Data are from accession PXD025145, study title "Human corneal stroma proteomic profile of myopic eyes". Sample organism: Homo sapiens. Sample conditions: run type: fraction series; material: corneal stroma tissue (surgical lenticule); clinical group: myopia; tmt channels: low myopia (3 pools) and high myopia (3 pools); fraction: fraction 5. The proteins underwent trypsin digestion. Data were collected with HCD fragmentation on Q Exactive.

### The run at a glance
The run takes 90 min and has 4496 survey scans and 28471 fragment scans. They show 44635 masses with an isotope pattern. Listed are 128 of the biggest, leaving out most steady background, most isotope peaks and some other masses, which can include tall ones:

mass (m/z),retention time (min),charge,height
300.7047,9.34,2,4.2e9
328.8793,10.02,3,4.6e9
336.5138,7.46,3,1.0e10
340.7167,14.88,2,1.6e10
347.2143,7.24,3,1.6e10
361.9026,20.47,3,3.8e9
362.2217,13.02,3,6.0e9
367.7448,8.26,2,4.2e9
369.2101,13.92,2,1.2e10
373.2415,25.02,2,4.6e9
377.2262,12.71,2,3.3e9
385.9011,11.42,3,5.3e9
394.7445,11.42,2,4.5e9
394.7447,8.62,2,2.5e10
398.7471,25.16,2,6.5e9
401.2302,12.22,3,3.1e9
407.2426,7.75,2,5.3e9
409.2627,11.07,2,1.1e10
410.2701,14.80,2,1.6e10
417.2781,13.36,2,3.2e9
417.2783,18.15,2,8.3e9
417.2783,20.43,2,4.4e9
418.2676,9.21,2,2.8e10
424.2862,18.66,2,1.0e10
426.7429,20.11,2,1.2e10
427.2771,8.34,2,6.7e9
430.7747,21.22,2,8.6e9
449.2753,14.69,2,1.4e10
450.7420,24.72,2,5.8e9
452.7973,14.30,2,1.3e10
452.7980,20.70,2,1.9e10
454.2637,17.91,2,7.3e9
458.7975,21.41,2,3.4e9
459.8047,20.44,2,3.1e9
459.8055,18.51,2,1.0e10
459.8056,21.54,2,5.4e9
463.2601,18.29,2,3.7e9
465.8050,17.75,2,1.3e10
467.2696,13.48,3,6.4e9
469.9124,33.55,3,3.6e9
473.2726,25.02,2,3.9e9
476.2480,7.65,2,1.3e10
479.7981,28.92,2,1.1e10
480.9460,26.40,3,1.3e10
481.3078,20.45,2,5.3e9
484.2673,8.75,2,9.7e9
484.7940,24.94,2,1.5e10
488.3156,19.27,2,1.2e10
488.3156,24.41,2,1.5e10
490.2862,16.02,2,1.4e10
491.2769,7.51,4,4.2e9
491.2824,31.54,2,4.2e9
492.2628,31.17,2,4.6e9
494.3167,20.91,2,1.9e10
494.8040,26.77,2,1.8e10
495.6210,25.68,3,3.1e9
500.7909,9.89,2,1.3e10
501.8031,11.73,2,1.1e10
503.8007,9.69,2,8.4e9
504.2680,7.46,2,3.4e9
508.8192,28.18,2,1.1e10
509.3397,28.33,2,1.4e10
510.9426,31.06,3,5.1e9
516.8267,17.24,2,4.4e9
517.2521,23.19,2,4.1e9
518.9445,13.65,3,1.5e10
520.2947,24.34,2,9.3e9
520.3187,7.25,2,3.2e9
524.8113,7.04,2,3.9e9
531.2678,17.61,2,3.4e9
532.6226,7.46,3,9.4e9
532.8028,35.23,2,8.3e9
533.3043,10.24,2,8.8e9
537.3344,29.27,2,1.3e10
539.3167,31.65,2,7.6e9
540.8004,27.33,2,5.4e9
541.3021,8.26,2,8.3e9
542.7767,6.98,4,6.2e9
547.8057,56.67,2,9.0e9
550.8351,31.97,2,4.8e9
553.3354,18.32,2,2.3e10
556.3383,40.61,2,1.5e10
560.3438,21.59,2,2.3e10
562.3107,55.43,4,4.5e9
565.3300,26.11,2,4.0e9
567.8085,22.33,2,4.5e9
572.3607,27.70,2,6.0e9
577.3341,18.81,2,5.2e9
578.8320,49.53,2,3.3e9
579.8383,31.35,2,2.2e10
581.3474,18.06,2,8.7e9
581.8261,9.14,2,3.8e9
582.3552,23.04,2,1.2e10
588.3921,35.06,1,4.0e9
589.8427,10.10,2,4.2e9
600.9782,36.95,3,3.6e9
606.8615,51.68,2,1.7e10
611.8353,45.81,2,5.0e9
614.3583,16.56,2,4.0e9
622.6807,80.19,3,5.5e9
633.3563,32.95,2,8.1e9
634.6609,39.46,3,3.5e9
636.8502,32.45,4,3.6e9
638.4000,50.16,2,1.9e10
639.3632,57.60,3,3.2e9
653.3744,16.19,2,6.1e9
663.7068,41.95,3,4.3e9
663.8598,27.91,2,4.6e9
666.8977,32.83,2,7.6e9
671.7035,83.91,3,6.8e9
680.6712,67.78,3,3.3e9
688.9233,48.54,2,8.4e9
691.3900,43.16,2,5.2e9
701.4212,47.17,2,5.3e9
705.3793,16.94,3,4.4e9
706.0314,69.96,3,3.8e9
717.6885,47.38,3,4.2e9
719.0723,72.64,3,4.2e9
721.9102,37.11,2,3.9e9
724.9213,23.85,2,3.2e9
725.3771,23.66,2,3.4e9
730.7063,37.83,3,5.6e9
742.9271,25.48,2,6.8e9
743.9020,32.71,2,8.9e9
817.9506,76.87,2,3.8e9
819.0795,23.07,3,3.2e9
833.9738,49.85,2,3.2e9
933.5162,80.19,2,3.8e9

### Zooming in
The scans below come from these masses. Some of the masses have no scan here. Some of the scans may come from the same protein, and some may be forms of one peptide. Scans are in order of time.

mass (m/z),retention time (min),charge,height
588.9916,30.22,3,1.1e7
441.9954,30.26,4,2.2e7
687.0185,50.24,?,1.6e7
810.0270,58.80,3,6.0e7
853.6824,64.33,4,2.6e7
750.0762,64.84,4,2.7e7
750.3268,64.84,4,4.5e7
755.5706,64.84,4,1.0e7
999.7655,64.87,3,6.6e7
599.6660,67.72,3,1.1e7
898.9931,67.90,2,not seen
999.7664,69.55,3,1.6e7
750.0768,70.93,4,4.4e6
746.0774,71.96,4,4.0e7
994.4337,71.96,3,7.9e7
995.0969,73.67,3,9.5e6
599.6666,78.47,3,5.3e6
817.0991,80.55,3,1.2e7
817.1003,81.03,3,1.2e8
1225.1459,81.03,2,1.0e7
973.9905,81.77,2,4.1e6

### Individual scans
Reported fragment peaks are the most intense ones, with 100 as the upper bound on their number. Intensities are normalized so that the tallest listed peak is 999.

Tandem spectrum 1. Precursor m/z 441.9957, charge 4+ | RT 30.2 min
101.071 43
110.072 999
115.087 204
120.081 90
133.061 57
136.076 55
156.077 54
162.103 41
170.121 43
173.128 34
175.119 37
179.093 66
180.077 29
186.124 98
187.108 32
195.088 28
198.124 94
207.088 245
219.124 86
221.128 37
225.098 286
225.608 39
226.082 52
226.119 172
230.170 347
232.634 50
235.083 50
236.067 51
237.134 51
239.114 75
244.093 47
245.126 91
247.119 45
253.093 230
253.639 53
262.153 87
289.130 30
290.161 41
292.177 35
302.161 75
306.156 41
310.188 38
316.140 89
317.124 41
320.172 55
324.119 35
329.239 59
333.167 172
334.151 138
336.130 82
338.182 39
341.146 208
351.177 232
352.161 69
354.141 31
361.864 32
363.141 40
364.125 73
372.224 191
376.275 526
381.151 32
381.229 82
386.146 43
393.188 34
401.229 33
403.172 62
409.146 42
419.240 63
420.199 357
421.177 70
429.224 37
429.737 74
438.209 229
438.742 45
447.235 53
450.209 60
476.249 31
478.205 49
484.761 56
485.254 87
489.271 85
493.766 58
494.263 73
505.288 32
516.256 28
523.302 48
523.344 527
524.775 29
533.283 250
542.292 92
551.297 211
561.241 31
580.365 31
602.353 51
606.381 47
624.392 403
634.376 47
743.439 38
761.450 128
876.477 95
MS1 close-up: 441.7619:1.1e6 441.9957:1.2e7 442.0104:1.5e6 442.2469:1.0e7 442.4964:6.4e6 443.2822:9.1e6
Explained peaks:
376.275,y1
523.344,y2
624.392,y3
761.450,y4
381.229,y4++
876.477,y5
438.742,y5++
351.177,b3
438.209,b4
551.297,b5
606.381,y3-H2O
743.439,y4-H2O
372.224,y4-H2O++
429.737,y5-H2O++
493.766,y6-H2O++
494.263,y6-NH3++
542.292,y7-H2O++
333.167,b3-H2O
334.151,b3-NH3
420.199,b4-H2O
533.283,b5-H2O
186.124,a2
523.302,a5
198.124,int(PQ-CO)
207.088,int(HS-H2O)
225.098,int(HS)
226.119,int(PQ)
237.134,int(VH)
239.114,int(HT)
244.093,int(QD)
253.093,int(DH)
320.172,int(HSI-H2O)
336.130,int(DHT-H2O)
338.182,int(HSI)
341.146,int(PQD)
354.141,int(DHT)
381.151,int(QDH)
478.205,int(PQDH)
101.071,imm. Q
110.072,imm. H
120.081,imm. F
230.170,whole tag
Possible identities:
#1 NVHSILPQDHTFK(tmt), 99%

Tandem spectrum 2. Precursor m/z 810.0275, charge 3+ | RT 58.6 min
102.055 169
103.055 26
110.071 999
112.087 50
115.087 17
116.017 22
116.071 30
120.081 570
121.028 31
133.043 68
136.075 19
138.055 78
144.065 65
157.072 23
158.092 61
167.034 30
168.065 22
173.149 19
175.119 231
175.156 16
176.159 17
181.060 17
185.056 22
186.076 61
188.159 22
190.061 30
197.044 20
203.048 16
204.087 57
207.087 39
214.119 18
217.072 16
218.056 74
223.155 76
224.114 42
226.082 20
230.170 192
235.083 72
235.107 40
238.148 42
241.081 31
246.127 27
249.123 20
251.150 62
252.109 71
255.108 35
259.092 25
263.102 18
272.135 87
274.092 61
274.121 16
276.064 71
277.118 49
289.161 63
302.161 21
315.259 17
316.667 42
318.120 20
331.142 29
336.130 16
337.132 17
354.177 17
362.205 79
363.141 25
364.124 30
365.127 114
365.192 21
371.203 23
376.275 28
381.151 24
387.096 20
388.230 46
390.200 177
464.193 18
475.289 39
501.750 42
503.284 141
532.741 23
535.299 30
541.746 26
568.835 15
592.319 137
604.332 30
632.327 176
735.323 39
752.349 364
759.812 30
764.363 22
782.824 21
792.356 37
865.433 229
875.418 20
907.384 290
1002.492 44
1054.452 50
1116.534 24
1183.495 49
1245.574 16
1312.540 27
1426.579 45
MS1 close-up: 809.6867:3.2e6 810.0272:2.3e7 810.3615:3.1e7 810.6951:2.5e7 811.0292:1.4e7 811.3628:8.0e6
Explained peaks:
175.119,y1
289.161,y2
388.230,y3
535.299,y4
592.319,y5
752.349,y6
865.433,y7
1002.492,y8
501.750,y8++
1116.534,y9
1245.574,y10
390.200,b1
503.284,b2
632.327,b3
792.356,b4
907.384,b5
1054.452,b6
1183.495,b7
1312.540,b8
1426.579,b9
158.092,y1-NH3
272.135,y2-NH3
371.203,y3-NH3
735.323,y6-NH3
362.205,a1
475.289,a2
604.332,a3
764.363,a4
214.119,int(VN)
223.155,int(HL-CO)
224.114,int(NH-CO)
235.107,int(DF-CO)
241.081,int(EE-H2O)
246.127,int(LC(cam)-CO)
249.123,int(FE-CO)
251.150,int(HL)
252.109,int(NH)
259.092,int(EE)
263.102,int(DF)
274.121,int(LC(cam))
276.064,int(C(cam)D)
277.118,int(FE)
331.142,int(LC(cam)G)
363.141,int(ENH-H2O)
365.127,int(C(cam)GF)
365.192,int(NHL)
381.151,int(ENH)
464.193,int(C(cam)GFV)
102.055,imm. E
110.071,imm. H
112.087,imm. R-NH3
120.081,imm. F
133.043,imm. C(cam)
230.170,whole tag
Possible identities:
#1 (tmt)-C(cam)IEC(cam)DFEENHLC(cam)GFVNR, 99%

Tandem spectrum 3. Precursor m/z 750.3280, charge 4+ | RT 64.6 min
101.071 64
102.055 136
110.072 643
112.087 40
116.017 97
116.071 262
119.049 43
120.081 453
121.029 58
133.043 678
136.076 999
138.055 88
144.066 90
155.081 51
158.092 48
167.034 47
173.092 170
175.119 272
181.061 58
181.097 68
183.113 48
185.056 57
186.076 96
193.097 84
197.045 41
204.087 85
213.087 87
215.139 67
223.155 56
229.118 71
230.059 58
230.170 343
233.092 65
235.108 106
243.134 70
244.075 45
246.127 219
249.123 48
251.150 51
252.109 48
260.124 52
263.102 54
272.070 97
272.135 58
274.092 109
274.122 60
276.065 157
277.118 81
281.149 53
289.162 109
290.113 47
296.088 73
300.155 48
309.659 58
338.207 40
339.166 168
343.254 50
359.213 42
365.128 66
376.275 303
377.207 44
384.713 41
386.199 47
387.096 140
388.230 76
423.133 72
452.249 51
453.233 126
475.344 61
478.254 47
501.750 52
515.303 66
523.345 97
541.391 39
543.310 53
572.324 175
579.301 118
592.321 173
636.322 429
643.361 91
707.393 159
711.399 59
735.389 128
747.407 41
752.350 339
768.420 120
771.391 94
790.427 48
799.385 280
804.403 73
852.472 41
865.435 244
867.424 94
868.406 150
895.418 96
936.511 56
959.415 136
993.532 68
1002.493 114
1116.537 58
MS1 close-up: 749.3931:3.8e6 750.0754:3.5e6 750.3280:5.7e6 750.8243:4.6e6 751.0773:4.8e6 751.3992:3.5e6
Explained peaks:
175.119,y1
289.162,y2
388.230,y3
592.321,y5
752.350,y6
865.435,y7
1002.493,y8
501.750,y8++
1116.537,y9
377.207,b1
478.254,b2
579.301,b3
636.322,b4
799.385,b5
959.415,b6
158.092,y1-NH3
272.135,y2-NH3
515.303,b3-CH4SO
572.324,b4-CH4SO
735.389,b5-CH4SO
895.418,b6-CH4SO
771.391,a5
260.124,int(TTG)
365.128,int(C(cam)GF)
423.133,int(C(cam)DF)
102.055,imm. E
110.072,imm. H
112.087,imm. R-NH3
120.081,imm. F
133.043,imm. C(cam)
136.076,imm. Y
230.170,whole tag
Possible identities:
#1 (tmt)-M(ox)TTGYC(cam)IEC(cam)DFEENHLC(cam)GFVNR picked at isotope +1, 99%

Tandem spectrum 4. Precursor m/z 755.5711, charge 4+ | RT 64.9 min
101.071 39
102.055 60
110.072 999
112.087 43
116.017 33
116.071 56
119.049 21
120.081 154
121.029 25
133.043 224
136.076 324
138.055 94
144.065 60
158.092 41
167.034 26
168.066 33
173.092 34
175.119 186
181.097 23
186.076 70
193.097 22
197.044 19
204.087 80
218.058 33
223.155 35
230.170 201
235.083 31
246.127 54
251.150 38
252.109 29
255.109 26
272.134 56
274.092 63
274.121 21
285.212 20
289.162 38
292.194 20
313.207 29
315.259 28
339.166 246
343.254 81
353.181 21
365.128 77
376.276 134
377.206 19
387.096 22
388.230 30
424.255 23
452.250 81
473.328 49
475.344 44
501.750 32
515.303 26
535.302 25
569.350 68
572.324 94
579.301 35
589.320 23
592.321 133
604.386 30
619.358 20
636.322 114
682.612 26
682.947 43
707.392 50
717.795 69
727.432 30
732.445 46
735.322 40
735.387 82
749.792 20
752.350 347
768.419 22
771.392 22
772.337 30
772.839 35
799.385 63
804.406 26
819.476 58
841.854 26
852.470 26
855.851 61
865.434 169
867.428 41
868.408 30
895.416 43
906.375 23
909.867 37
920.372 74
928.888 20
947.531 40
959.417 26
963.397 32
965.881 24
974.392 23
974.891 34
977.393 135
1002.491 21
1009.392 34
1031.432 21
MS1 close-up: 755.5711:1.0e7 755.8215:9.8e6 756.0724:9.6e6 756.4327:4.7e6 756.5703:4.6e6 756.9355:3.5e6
Compared with scan 2, the neutral mass is about 591.19 Da heavier. Recurring here: that scan's y2, y3, y4, y5, y6, y7, y8 and y8++.
Explained peaks:
175.119,y1
289.162,y2
388.230,y3
535.302,y4
592.321,y5
752.350,y6
865.434,y7
1002.491,y8
501.750,y8++
772.337,y12++
909.867,y14++
974.392,y15++
377.206,b1
579.301,b3
636.322,b4
799.385,b5
959.417,b6
158.092,y1-NH3
272.134,y2-NH3
735.322,y6-NH3
965.881,y15-NH3++
515.303,b3-CH4SO
572.324,b4-CH4SO
735.387,b5-CH4SO
895.416,b6-CH4SO
771.392,a5
218.058,int(C(cam)G)
223.155,int(HL-CO)
246.127,int(C(cam)I-CO)
251.150,int(HL)
252.109,int(NH)
274.121,int(C(cam)I)
365.128,int(C(cam)GF)
102.055,imm. E
110.072,imm. H
112.087,imm. R-NH3
120.081,imm. F
133.043,imm. C(cam)
136.076,imm. Y
230.170,whole tag
772.839,y12++ isotope
974.891,y15++ isotope
Possible identities:
#1 (tmt)-M(ox)TTGYC(cam)IEC(cam)DFEENHLC(cam)GFVNR with a sodium ion in place of a proton (+21.982 Da); the site is not settled, 90%

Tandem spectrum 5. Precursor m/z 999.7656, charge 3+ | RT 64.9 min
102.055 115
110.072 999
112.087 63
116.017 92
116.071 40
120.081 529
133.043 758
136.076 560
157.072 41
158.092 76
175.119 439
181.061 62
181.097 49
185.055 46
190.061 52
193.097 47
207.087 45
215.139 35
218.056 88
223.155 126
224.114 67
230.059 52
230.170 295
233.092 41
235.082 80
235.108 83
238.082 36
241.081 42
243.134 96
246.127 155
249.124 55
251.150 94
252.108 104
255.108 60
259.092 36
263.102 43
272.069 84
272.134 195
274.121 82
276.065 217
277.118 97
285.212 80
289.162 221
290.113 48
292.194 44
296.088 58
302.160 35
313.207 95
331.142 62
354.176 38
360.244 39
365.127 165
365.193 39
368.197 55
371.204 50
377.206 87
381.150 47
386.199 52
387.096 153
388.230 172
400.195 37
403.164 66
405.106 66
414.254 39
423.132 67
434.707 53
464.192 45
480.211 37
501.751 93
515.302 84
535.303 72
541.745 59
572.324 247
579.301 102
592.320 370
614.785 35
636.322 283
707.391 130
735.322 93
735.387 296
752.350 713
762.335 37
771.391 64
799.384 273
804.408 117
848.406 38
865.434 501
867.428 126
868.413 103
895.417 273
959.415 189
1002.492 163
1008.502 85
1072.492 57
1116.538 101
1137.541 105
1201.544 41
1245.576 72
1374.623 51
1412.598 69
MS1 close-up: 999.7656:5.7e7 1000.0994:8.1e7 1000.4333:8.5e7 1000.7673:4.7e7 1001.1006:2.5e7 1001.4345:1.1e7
Against scan 4, this peptide measures about 21.98 Da lighter. Recurring here: that scan's y2, y3, y4, y5, y6, y7, y8 and y8++.
Explained peaks:
175.119,y1
289.162,y2
388.230,y3
535.303,y4
592.320,y5
752.350,y6
865.434,y7
1002.492,y8
501.751,y8++
1116.538,y9
1245.576,y10
1374.623,y11
377.206,b1
579.301,b3
636.322,b4
799.384,b5
959.415,b6
1072.492,b7
1201.544,b8
158.092,y1-NH3
272.134,y2-NH3
371.204,y3-NH3
735.322,y6-NH3
848.406,y7-NH3
614.785,y10-NH3++
414.254,b2-CH4SO
515.302,b3-CH4SO
572.324,b4-CH4SO
735.387,b5-CH4SO
895.417,b6-CH4SO
1008.502,b7-CH4SO
1137.541,b8-CH4SO
1412.598,b10-CH4SO
771.391,a5
215.139,int(IE-CO)
223.155,int(HL-CO)
224.114,int(NH-CO)
235.108,int(DF-CO)
241.081,int(EE-H2O)
243.134,int(IE)
246.127,int(C(cam)I-CO)
249.124,int(FE-CO)
251.150,int(HL)
252.108,int(NH)
259.092,int(EE)
263.102,int(DF)
274.121,int(C(cam)I)
276.065,int(C(cam)D)
277.118,int(FE)
331.142,int(LC(cam)G)
365.127,int(C(cam)GF)
365.193,int(NHL)
381.150,int(ENH)
387.096,int(EC(cam)D-H2O)
403.164,int(C(cam)IE)
405.106,int(EC(cam)D)
423.132,int(C(cam)DF)
464.192,int(C(cam)GFV)
102.055,imm. E
110.072,imm. H
112.087,imm. R-NH3
120.081,imm. F
133.043,imm. C(cam)
136.076,imm. Y
230.170,whole tag
Possible identities:
#1 (tmt)-M(ox)TTGYC(cam)IEC(cam)DFEENHLC(cam)GFVNR, 99%

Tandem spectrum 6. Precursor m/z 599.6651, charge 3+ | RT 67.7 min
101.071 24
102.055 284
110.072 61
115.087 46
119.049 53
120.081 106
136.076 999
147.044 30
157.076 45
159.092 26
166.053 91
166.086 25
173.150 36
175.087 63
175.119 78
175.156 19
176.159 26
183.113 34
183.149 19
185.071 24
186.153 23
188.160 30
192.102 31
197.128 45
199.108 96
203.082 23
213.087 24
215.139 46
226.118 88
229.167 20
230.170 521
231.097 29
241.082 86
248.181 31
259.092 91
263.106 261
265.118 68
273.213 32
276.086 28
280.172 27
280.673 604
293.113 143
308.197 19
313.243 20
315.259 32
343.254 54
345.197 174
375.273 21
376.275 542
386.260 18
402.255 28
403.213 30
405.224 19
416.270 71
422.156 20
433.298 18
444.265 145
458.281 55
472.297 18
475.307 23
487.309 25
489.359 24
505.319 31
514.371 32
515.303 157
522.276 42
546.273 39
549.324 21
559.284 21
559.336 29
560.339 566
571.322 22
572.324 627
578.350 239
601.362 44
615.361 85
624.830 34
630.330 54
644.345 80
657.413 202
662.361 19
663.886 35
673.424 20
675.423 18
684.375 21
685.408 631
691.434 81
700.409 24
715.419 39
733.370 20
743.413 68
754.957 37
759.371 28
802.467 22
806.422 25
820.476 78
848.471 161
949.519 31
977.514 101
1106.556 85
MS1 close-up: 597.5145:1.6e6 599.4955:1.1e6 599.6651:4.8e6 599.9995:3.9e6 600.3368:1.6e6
Explained peaks:
376.275,y1
578.350,y2
691.434,y3
820.476,y4
949.519,y5
345.197,b1
444.265,b2
515.303,b3
572.324,b4
685.408,b5
848.471,b6
977.514,b7
1106.556,b8
560.339,y2-H2O
673.424,y3-H2O
802.467,y4-H2O
416.270,a2
487.309,a3
657.413,a5
231.097,int(EE-CO)
241.082,int(EE-H2O)
259.092,int(EE)
265.118,int(YE-CO)
293.113,int(YE)
422.156,int(YEE)
102.055,imm. E
136.076,imm. Y
159.092,imm. W
230.170,whole tag
Possible identities:
#1 (tmt)-DVAGLYEEIW(ox)K(tmt), 90%

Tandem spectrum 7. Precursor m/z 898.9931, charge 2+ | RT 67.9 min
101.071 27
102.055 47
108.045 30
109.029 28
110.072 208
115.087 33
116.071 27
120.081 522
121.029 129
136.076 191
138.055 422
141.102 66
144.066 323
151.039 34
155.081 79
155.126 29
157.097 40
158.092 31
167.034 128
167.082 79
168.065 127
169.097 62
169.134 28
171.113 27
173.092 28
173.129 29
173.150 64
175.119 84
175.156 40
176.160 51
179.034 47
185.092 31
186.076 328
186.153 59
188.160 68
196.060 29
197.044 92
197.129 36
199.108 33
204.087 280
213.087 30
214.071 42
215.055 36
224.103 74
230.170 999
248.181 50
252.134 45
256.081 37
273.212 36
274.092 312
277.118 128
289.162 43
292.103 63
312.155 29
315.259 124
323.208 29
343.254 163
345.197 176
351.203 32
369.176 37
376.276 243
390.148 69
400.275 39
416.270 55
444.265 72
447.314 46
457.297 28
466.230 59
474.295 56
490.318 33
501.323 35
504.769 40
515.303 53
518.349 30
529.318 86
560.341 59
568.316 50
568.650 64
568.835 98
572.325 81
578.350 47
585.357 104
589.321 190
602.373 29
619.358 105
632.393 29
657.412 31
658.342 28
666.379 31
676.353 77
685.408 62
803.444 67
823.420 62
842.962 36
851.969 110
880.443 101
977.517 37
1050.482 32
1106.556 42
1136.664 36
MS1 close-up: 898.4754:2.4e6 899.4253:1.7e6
Explained peaks:
376.276,y1
578.350,y2
345.197,b1
444.265,b2
515.303,b3
572.325,b4
685.408,b5
977.517,b7
1106.556,b8
560.341,y2-H2O
803.444,y4-NH3
416.270,a2
657.412,a5
102.055,imm. E
136.076,imm. Y
230.170,whole tag
Possible identities:
#1 (tmt)-DVAGLYEEIW(ox)K(tmt), 40%

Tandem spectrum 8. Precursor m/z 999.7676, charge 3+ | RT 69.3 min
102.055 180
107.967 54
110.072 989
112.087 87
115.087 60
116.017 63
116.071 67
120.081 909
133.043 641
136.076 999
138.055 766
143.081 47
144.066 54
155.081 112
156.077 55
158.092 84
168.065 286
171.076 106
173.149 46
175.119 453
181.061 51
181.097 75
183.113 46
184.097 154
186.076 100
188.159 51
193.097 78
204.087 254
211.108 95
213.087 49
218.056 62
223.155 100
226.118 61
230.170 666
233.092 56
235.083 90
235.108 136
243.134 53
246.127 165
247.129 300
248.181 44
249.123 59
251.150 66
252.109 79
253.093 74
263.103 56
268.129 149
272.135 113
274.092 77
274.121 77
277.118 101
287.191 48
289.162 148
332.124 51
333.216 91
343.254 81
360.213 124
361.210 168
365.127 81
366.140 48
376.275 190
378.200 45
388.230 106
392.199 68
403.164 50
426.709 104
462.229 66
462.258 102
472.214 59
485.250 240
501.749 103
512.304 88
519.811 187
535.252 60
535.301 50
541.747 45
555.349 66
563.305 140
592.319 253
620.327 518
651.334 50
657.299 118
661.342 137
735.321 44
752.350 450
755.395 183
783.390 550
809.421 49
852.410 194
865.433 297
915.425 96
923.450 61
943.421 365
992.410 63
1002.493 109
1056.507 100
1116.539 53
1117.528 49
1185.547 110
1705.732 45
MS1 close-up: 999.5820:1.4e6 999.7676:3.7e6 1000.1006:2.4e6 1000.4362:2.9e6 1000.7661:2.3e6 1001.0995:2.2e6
The same precursor as scan 5, but 4 min later. A modification may sit on another residue here, which would move the fragments between the two sites. The peaks in common include that scan's y1, y2, y3, y4, y5, y6 and y7.
Explained peaks:
175.119,y1
289.162,y2
388.230,y3
535.301,y4
592.319,y5
752.350,y6
865.433,y7
361.210,b1
462.258,b2
563.305,b3
620.327,b4
783.390,b5
943.421,b6
1056.507,b7
1185.547,b8
158.092,y1-NH3
272.135,y2-NH3
735.321,y6-NH3
333.216,a1
755.395,a5
915.425,a6
235.108,int(DF-CO)
243.134,int(IE)
246.127,int(C(cam)I-CO)
249.123,int(FE-CO)
263.103,int(DF)
274.121,int(C(cam)I)
277.118,int(FE)
365.127,int(C(cam)GF)
403.164,int(C(cam)IE)
102.055,imm. E
110.072,imm. H
112.087,imm. R-NH3
120.081,imm. F
133.043,imm. C(cam)
136.076,imm. Y
230.170,whole tag
Possible identities:
#1 (tmt)-MTTGYC(cam)IEC(cam)DFEENH(ox)LC(cam)GFVNR, 99%

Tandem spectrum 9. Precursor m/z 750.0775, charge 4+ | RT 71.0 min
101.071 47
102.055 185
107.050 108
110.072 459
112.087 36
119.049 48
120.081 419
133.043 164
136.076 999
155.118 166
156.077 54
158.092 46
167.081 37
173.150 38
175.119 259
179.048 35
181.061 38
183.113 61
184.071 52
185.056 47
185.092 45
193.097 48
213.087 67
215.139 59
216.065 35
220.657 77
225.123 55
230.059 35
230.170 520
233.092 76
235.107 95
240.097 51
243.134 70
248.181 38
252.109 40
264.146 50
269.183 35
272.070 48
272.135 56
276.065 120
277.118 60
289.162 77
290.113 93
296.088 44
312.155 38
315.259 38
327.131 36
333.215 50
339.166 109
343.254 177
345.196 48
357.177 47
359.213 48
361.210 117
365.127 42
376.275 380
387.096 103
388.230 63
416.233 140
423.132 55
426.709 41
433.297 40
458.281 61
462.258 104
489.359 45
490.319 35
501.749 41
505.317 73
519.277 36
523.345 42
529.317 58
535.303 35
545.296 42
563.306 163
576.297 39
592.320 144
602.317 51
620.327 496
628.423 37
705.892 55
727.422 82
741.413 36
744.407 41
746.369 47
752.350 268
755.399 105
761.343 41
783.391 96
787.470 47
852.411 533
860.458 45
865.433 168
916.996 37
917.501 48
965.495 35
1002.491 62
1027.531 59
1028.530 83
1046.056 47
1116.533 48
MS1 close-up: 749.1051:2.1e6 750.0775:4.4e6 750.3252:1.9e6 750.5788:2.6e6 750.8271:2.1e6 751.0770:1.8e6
Same neutral mass as scan 8, in a different charge state, but 2 min later. The peaks in common include scan 8's b5, y1, y2, y3, y4, y5, y6 and y7.
Explained peaks:
175.119,y1
289.162,y2
388.230,y3
535.303,y4
592.320,y5
752.350,y6
865.433,y7
361.210,b1
462.258,b2
563.306,b3
620.327,b4
783.391,b5
158.092,y1-NH3
272.135,y2-NH3
545.296,b3-H2O
602.317,b4-H2O
333.215,a1
755.399,a5
215.139,int(IE-CO)
225.123,int(IE-H2O)
243.134,int(IE)
276.065,int(C(cam)D)
277.118,int(FE)
365.127,int(C(cam)GF)
423.132,int(C(cam)DF)
102.055,imm. E
110.072,imm. H
112.087,imm. R-NH3
120.081,imm. F
133.043,imm. C(cam)
136.076,imm. Y
230.170,whole tag
Possible identities:
#1 (tmt)-MTTGYC(cam)IEC(cam)DFEENH(ox)LC(cam)GFVNR, 98%

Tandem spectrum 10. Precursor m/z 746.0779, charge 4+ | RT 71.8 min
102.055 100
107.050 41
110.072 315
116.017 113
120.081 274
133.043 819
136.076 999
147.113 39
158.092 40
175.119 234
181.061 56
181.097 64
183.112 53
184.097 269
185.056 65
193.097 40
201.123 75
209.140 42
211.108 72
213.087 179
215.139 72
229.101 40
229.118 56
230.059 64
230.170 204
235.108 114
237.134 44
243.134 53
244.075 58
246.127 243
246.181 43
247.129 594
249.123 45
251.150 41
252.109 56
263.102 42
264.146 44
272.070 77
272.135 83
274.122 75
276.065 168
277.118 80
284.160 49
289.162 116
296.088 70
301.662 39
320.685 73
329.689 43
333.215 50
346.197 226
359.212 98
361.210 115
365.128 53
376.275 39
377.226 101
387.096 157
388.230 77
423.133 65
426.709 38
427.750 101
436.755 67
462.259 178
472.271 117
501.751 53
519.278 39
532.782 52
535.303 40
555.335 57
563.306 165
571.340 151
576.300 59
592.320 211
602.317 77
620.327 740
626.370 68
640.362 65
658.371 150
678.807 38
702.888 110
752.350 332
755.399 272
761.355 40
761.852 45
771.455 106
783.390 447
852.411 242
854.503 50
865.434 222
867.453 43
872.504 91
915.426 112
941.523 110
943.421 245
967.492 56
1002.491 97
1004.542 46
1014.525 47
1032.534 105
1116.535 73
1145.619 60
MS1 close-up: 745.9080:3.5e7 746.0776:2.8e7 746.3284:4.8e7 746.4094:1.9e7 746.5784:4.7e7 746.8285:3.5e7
Against scan 5, this peptide measures about 15.99 Da lighter. Shared peaks include scan 5's y3, y4, y5, y6, y7, y8, y8++ and y9. Moved by the same mass: scan 5's b1 to 361.210, b3 to 563.306, b4 to 620.327, b5 to 783.390, b6 to 943.421.
Explained peaks:
175.119,y1
289.162,y2
388.230,y3
535.303,y4
592.320,y5
752.350,y6
865.434,y7
1002.491,y8
501.751,y8++
1116.535,y9
761.355,y12++
361.210,b1
462.259,b2
563.306,b3
620.327,b4
783.390,b5
943.421,b6
158.092,y1-NH3
272.135,y2-NH3
678.807,y11-H2O++
602.317,b4-H2O
333.215,a1
755.399,a5
915.426,a6
215.139,int(IE-CO)
235.108,int(DF-CO)
243.134,int(IE)
246.127,int(C(cam)I-CO)
249.123,int(FE-CO)
251.150,int(HL)
252.109,int(NH)
263.102,int(DF)
274.122,int(C(cam)I)
276.065,int(C(cam)D)
277.118,int(FE)
365.128,int(C(cam)GF)
423.133,int(C(cam)DF)
102.055,imm. E
110.072,imm. H
120.081,imm. F
133.043,imm. C(cam)
136.076,imm. Y
230.170,whole tag
761.852,y12++ isotope
Possible identities:
#1 (tmt)-MTTGYC(cam)IEC(cam)DFEENHLC(cam)GFVNR, 99%

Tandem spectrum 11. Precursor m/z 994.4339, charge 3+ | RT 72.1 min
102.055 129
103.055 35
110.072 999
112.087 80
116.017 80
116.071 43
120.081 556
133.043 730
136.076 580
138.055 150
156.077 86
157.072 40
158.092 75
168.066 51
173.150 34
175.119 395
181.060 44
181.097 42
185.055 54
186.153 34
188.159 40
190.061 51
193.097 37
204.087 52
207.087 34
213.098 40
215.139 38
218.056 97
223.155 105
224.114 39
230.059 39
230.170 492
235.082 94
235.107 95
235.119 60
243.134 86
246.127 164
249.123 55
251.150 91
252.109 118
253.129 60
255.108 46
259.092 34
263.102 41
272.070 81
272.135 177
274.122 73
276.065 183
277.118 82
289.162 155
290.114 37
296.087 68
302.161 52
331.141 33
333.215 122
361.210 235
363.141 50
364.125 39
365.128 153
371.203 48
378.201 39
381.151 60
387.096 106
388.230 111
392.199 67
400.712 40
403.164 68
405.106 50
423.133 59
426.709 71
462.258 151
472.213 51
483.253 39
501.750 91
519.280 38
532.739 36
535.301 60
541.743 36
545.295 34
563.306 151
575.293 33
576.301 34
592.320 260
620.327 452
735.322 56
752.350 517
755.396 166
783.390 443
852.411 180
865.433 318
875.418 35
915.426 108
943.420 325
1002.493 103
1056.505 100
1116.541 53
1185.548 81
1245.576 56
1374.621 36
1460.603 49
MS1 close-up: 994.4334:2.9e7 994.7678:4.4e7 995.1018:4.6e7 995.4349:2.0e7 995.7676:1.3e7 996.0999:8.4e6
The same neutral mass as scan 10, in a different charge state and at about the same time. Shared peaks include that scan's y3, y4, y5, y6, y7, y8, y8++ and y9.
Explained peaks:
175.119,y1
289.162,y2
388.230,y3
535.301,y4
592.320,y5
752.350,y6
865.433,y7
1002.493,y8
501.750,y8++
1116.541,y9
1245.576,y10
1374.621,y11
361.210,b1
462.258,b2
563.306,b3
620.327,b4
783.390,b5
943.420,b6
1056.505,b7
1185.548,b8
1460.603,b10
158.092,y1-NH3
272.135,y2-NH3
371.203,y3-NH3
575.293,y5-NH3
735.322,y6-NH3
545.295,b3-H2O
333.215,a1
755.396,a5
915.426,a6
215.139,int(IE-CO)
223.155,int(HL-CO)
224.114,int(NH-CO)
235.107,int(DF-CO)
243.134,int(IE)
246.127,int(C(cam)I-CO)
249.123,int(FE-CO)
251.150,int(HL)
252.109,int(NH)
259.092,int(EE)
263.102,int(DF)
274.122,int(C(cam)I)
276.065,int(C(cam)D)
277.118,int(FE)
331.141,int(LC(cam)G)
363.141,int(ENH-H2O)
365.128,int(C(cam)GF)
381.151,int(ENH)
387.096,int(EC(cam)D-H2O)
403.164,int(C(cam)IE)
405.106,int(EC(cam)D)
423.133,int(C(cam)DF)
102.055,imm. E
110.072,imm. H
112.087,imm. R-NH3
120.081,imm. F
133.043,imm. C(cam)
136.076,imm. Y
230.170,whole tag
Possible identities:
#1 (tmt)-MTTGYC(cam)IEC(cam)DFEENHLC(cam)GFVNR, 99%

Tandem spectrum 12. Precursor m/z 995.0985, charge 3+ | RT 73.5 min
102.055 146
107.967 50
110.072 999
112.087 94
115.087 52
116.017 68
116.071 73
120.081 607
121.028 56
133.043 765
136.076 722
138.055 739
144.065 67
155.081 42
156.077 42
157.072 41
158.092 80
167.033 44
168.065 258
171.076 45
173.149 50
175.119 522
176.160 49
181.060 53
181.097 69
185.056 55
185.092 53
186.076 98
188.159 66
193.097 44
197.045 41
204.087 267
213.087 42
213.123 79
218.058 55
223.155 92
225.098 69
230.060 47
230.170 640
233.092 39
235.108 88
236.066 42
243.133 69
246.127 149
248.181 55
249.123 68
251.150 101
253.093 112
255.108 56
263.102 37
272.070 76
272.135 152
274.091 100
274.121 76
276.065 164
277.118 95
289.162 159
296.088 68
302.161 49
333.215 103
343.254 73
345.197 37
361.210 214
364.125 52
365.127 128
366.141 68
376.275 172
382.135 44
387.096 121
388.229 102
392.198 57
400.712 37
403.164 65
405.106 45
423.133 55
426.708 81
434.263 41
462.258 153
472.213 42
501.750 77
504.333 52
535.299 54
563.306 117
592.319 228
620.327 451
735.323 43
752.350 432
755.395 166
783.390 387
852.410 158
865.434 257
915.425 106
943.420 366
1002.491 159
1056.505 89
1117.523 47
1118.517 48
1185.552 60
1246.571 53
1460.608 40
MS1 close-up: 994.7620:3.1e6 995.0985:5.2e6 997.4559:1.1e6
Explained peaks:
175.119,y1
289.162,y2
388.229,y3
535.299,y4
592.319,y5
752.350,y6
865.434,y7
1002.491,y8
501.750,y8++
1117.523,y9
1246.571,y10
361.210,b1
462.258,b2
563.306,b3
620.327,b4
783.390,b5
943.420,b6
1056.505,b7
1185.552,b8
1460.608,b10
158.092,y1-NH3
272.135,y2-NH3
735.323,y6-NH3
333.215,a1
434.263,a2
755.395,a5
915.425,a6
218.058,int(C(cam)G)
223.155,int(HL-CO)
225.098,int(N(deam)H-CO)
235.108,int(DF-CO)
243.133,int(IE)
246.127,int(C(cam)I-CO)
249.123,int(FE-CO)
251.150,int(HL)
253.093,int(N(deam)H)
263.102,int(DF)
274.121,int(C(cam)I)
276.065,int(C(cam)D)
277.118,int(FE)
364.125,int(EN(deam)H-H2O)
365.127,int(C(cam)GF)
382.135,int(EN(deam)H)
387.096,int(EC(cam)D-H2O)
403.164,int(C(cam)IE)
405.106,int(EC(cam)D)
423.133,int(C(cam)DF)
102.055,imm. E
110.072,imm. H
112.087,imm. R-NH3
120.081,imm. F
133.043,imm. C(cam)
136.076,imm. Y
230.170,whole tag
1118.517,y9 isotope
Possible identities:
#1 (tmt)-MTTGYC(cam)IEC(cam)DFEEN(deam)HLC(cam)GFVNR picked at isotope +1, 90%

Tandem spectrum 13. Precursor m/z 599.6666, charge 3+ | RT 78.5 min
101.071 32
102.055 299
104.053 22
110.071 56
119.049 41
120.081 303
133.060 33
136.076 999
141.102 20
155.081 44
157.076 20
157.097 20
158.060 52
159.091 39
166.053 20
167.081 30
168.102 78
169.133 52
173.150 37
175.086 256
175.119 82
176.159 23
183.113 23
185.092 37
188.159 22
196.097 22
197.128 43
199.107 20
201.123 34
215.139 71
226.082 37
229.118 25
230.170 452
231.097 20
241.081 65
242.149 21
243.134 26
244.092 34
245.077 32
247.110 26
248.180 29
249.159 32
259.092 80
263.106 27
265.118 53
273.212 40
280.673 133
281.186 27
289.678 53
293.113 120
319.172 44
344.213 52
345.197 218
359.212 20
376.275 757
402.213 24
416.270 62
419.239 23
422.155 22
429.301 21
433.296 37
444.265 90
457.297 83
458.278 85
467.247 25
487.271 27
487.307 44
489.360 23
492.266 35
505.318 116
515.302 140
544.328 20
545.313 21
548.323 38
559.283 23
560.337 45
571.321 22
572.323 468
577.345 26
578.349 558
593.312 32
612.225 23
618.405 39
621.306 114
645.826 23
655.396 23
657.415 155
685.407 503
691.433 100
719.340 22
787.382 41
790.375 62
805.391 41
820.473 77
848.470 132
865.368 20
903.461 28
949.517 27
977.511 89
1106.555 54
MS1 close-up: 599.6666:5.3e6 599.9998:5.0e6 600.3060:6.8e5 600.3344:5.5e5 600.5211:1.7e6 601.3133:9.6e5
Same precursor as scan 6, but 11 min later. Recurring here: scan 6's b6, b7, b8, y1, y2, y3, y4 and y5.
Explained peaks:
376.275,y1
578.349,y2
289.678,y2++
691.433,y3
820.473,y4
949.517,y5
345.197,b1
444.265,b2
515.302,b3
572.323,b4
685.407,b5
848.470,b6
977.511,b7
1106.555,b8
560.337,y2-H2O
416.270,a2
487.307,a3
544.328,a4
657.415,a5
215.139,int(EI-CO)
231.097,int(EE-CO)
241.081,int(EE-H2O)
242.149,int(AGL)
243.134,int(EI)
259.092,int(EE)
265.118,int(YE-CO)
293.113,int(YE)
422.155,int(YEE)
102.055,imm. E
136.076,imm. Y
159.091,imm. W
230.170,whole tag
Possible identities:
#1 (tmt)-DVAGLYEEIW(ox)K(tmt), 90%

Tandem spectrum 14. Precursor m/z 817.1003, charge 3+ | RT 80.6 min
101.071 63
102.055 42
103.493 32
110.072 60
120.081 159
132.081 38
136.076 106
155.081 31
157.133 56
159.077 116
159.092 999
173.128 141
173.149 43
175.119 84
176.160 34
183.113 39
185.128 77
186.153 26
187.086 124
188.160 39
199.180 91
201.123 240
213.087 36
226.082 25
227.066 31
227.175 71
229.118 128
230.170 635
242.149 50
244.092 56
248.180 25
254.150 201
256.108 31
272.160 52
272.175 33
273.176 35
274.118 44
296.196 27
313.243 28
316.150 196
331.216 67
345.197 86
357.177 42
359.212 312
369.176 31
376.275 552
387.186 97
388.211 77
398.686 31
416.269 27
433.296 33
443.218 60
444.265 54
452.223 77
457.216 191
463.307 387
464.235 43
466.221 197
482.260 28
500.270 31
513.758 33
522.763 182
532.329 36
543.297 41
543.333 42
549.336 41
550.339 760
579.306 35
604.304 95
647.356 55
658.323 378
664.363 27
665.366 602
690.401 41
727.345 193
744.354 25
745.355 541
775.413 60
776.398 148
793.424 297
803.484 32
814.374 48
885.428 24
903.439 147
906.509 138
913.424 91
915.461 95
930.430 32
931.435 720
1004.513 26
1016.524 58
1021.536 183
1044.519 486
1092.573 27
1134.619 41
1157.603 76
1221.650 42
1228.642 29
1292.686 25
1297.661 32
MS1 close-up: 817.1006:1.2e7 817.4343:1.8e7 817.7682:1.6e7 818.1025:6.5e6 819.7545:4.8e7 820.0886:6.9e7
Explained peaks:
376.275,y1
463.307,y2
550.339,y3
665.366,y4
793.424,y5
906.509,y6
1021.536,y7
1134.619,y8
1221.650,y9
1292.686,y10
359.212,b1
543.297,b3
658.323,b4
745.355,b5
931.435,b6
1044.519,b7
1157.603,b8
1228.642,b9
532.329,y3-H2O
647.356,y4-H2O
775.413,y5-H2O
776.398,y5-NH3
388.211,y5-H2O++
1004.513,y7-NH3
727.345,b5-H2O
913.424,b6-H2O
1297.661,b10-H2O
331.216,a1
903.439,a6
1016.524,a7
157.133,int(IA-CO)
159.077,int(AS)
173.128,int(SL-CO)
183.113,int(SL-H2O)
185.128,int(IA)
199.180,int(LI-CO)
201.123,int(SL)
227.175,int(LI)
229.118,int(LD)
242.149,int(LQ)
244.092,int(QN(deam))
254.150,int(IAS-H2O)
256.108,int(SW-H2O)
272.160,int(IAS)
274.118,int(SW)
316.150,int(SLD)
357.177,int(DLQ)
387.186,int(ASLD)
101.071,imm. Q
102.055,imm. E
159.092,imm. W
230.170,whole tag
Possible identities:
#1 (tmt)-EPSDSWLIASLDLQN(deam)SSK(tmt), 99%

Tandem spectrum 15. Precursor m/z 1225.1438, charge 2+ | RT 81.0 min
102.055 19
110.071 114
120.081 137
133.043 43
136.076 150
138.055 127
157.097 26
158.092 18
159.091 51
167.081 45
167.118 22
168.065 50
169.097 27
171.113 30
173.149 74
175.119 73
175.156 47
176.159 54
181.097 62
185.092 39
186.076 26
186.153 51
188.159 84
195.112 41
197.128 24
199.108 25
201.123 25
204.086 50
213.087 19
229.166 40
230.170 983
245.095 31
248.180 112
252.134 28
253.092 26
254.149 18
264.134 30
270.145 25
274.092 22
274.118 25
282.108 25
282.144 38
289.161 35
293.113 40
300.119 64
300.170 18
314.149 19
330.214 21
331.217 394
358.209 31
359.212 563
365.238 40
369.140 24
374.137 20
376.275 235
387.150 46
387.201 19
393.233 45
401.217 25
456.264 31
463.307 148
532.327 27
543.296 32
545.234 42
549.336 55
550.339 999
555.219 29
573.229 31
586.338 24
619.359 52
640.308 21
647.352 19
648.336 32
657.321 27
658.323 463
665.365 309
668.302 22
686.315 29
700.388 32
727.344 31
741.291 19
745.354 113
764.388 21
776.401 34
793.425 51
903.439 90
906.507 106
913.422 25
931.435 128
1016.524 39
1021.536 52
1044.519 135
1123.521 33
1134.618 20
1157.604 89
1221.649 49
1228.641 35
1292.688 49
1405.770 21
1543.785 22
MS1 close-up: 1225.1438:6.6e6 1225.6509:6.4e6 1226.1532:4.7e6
The same neutral mass as scan 14, at another charge and at about the same time. The peaks in common include that scan's y3, y4, y5, y6, y7, y8, y9 and y10.
Explained peaks:
376.275,y1
463.307,y2
550.339,y3
665.365,y4
793.425,y5
906.507,y6
1021.536,y7
1134.618,y8
1221.649,y9
1292.688,y10
1405.770,y11
359.212,b1
456.264,b2
543.296,b3
658.323,b4
745.354,b5
931.435,b6
1044.519,b7
1157.604,b8
1228.641,b9
1543.785,b12
532.327,y3-H2O
647.352,y4-H2O
648.336,y4-NH3
776.401,y5-NH3
640.308,b4-H2O
727.344,b5-H2O
913.422,b6-H2O
331.217,a1
903.439,a6
1016.524,a7
157.097,int(PS-CO)
167.081,int(PS-H2O)
185.092,int(PS)
201.123,int(SL)
274.118,int(SW)
282.108,int(PSD-H2O)
300.119,int(PSD)
300.170,int(WL)
387.150,int(PSDS)
387.201,int(SWL)
573.229,int(PSDSW)
686.315,int(PSDSWL)
102.055,imm. E
159.091,imm. W
230.170,whole tag
Possible identities:
#1 (tmt)-EPSDSWLIASLDLQN(deam)SSK(tmt), 99%

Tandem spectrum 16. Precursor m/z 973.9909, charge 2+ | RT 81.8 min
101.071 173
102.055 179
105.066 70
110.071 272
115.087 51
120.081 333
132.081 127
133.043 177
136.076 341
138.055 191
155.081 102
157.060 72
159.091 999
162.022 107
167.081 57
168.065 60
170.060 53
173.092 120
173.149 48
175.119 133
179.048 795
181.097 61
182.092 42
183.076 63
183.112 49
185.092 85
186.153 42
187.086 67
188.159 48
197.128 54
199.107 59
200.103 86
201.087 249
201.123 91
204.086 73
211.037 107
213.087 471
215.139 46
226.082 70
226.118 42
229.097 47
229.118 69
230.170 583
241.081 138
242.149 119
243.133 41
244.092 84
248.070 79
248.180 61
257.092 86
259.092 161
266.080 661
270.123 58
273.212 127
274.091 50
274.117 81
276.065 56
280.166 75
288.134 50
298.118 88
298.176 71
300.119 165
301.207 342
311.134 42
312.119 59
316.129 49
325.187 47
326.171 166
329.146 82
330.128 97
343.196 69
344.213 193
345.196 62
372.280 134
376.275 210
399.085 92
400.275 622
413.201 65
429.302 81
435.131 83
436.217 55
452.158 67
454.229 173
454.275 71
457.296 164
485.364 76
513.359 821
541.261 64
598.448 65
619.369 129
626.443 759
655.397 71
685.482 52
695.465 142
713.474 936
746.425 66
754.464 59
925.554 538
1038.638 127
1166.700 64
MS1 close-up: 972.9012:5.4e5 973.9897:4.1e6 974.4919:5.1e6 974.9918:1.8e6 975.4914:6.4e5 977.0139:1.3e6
Explained peaks:
179.048,y1
266.080,y2
452.158,y3
301.207,b1
400.275,b2
513.359,b3
626.443,b4
713.474,b5
925.554,b7
1038.638,b8
1166.700,b9
248.070,y2-H2O
695.465,b5-H2O
273.212,a1
372.280,a2
485.364,a3
598.448,a4
685.482,a5
167.081,int(SP-H2O)
173.092,int(AE-CO)
183.076,int(AE-H2O)
183.112,int(LS-H2O)
185.092,int(SP)
200.103,int(QA)
201.087,int(AE)
201.123,int(LS)
213.087,int(PD)
229.118,int(DL)
241.081,int(EE-H2O)
242.149,int(LQ)
259.092,int(EE)
274.117,int(WS)
280.166,int(LSP-H2O)
288.134,int(EW-CO)
298.118,int(EW-H2O)
298.176,int(LSP)
300.119,int(SPD)
311.134,int(QAE-H2O)
312.119,int(AEE-H2O)
316.129,int(EW)
326.171,int(PDL)
329.146,int(QAE)
330.128,int(AEE)
413.201,int(LSPD)
454.229,int(PDLQ)
101.071,imm. Q
102.055,imm. E
133.043,imm. C(cam)
159.091,imm. W
230.170,whole tag
Possible identities:
#1 (tmt)-AVLLSPDLQAEEWSC(cam), 99%

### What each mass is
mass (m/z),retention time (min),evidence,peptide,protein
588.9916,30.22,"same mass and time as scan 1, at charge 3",NVHSILPQDHTFK(tmt),MAMDC2
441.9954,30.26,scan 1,NVHSILPQDHTFK(tmt),MAMDC2
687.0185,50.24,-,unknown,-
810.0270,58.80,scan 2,(tmt)-C(cam)IEC(cam)DFEENHLC(cam)GFVNR,MAMDC2
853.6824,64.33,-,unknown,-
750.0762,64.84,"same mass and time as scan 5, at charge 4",(tmt)-M(ox)TTGYC(cam)IEC(cam)DFEENHLC(cam)GFVNR,MAMDC2
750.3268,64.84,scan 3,(tmt)-M(ox)TTGYC(cam)IEC(cam)DFEENHLC(cam)GFVNR picked at isotope +1,MAMDC2
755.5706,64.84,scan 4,"(tmt)-M(ox)TTGYC(cam)IEC(cam)DFEENHLC(cam)GFVNR and a sodium ion in place of a proton (+21.982 Da), position not fixed by the fragments",MAMDC2
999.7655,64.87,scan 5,(tmt)-M(ox)TTGYC(cam)IEC(cam)DFEENHLC(cam)GFVNR,MAMDC2
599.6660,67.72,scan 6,(tmt)-DVAGLYEEIW(ox)K(tmt),MAMDC2
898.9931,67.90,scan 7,(tmt)-DVAGLYEEIW(ox)K(tmt) (only a guess),"MAMDC2, if the peptide is right"
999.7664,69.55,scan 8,(tmt)-MTTGYC(cam)IEC(cam)DFEENH(ox)LC(cam)GFVNR,MAMDC2
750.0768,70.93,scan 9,(tmt)-MTTGYC(cam)IEC(cam)DFEENH(ox)LC(cam)GFVNR,MAMDC2
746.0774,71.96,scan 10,(tmt)-MTTGYC(cam)IEC(cam)DFEENHLC(cam)GFVNR,MAMDC2
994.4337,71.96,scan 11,(tmt)-MTTGYC(cam)IEC(cam)DFEENHLC(cam)GFVNR,MAMDC2
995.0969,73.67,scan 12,(tmt)-MTTGYC(cam)IEC(cam)DFEEN(deam)HLC(cam)GFVNR picked at isotope +1,MAMDC2
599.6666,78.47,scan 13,(tmt)-DVAGLYEEIW(ox)K(tmt),MAMDC2
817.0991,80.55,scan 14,(tmt)-EPSDSWLIASLDLQN(deam)SSK(tmt),MAMDC2
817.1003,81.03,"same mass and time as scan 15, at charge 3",(tmt)-EPSDSWLIASLDLQN(deam)SSK(tmt),MAMDC2
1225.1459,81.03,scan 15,(tmt)-EPSDSWLIASLDLQN(deam)SSK(tmt),MAMDC2
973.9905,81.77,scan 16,(tmt)-AVLLSPDLQAEEWSC(cam),MAMDC2

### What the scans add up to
- Scans 1, 2, 3, 4, 5, 6, 8, 9, 10, 11, 12, 13, 14, 15 and 16: 6 peptides of MAM domain-containing protein 2 (MAMDC2, Q7Z304). These scans cover residues 66-80, 120-137, 162-183, 199-211 and 267-277 of its 686 residues. Scan 7 may belong here too.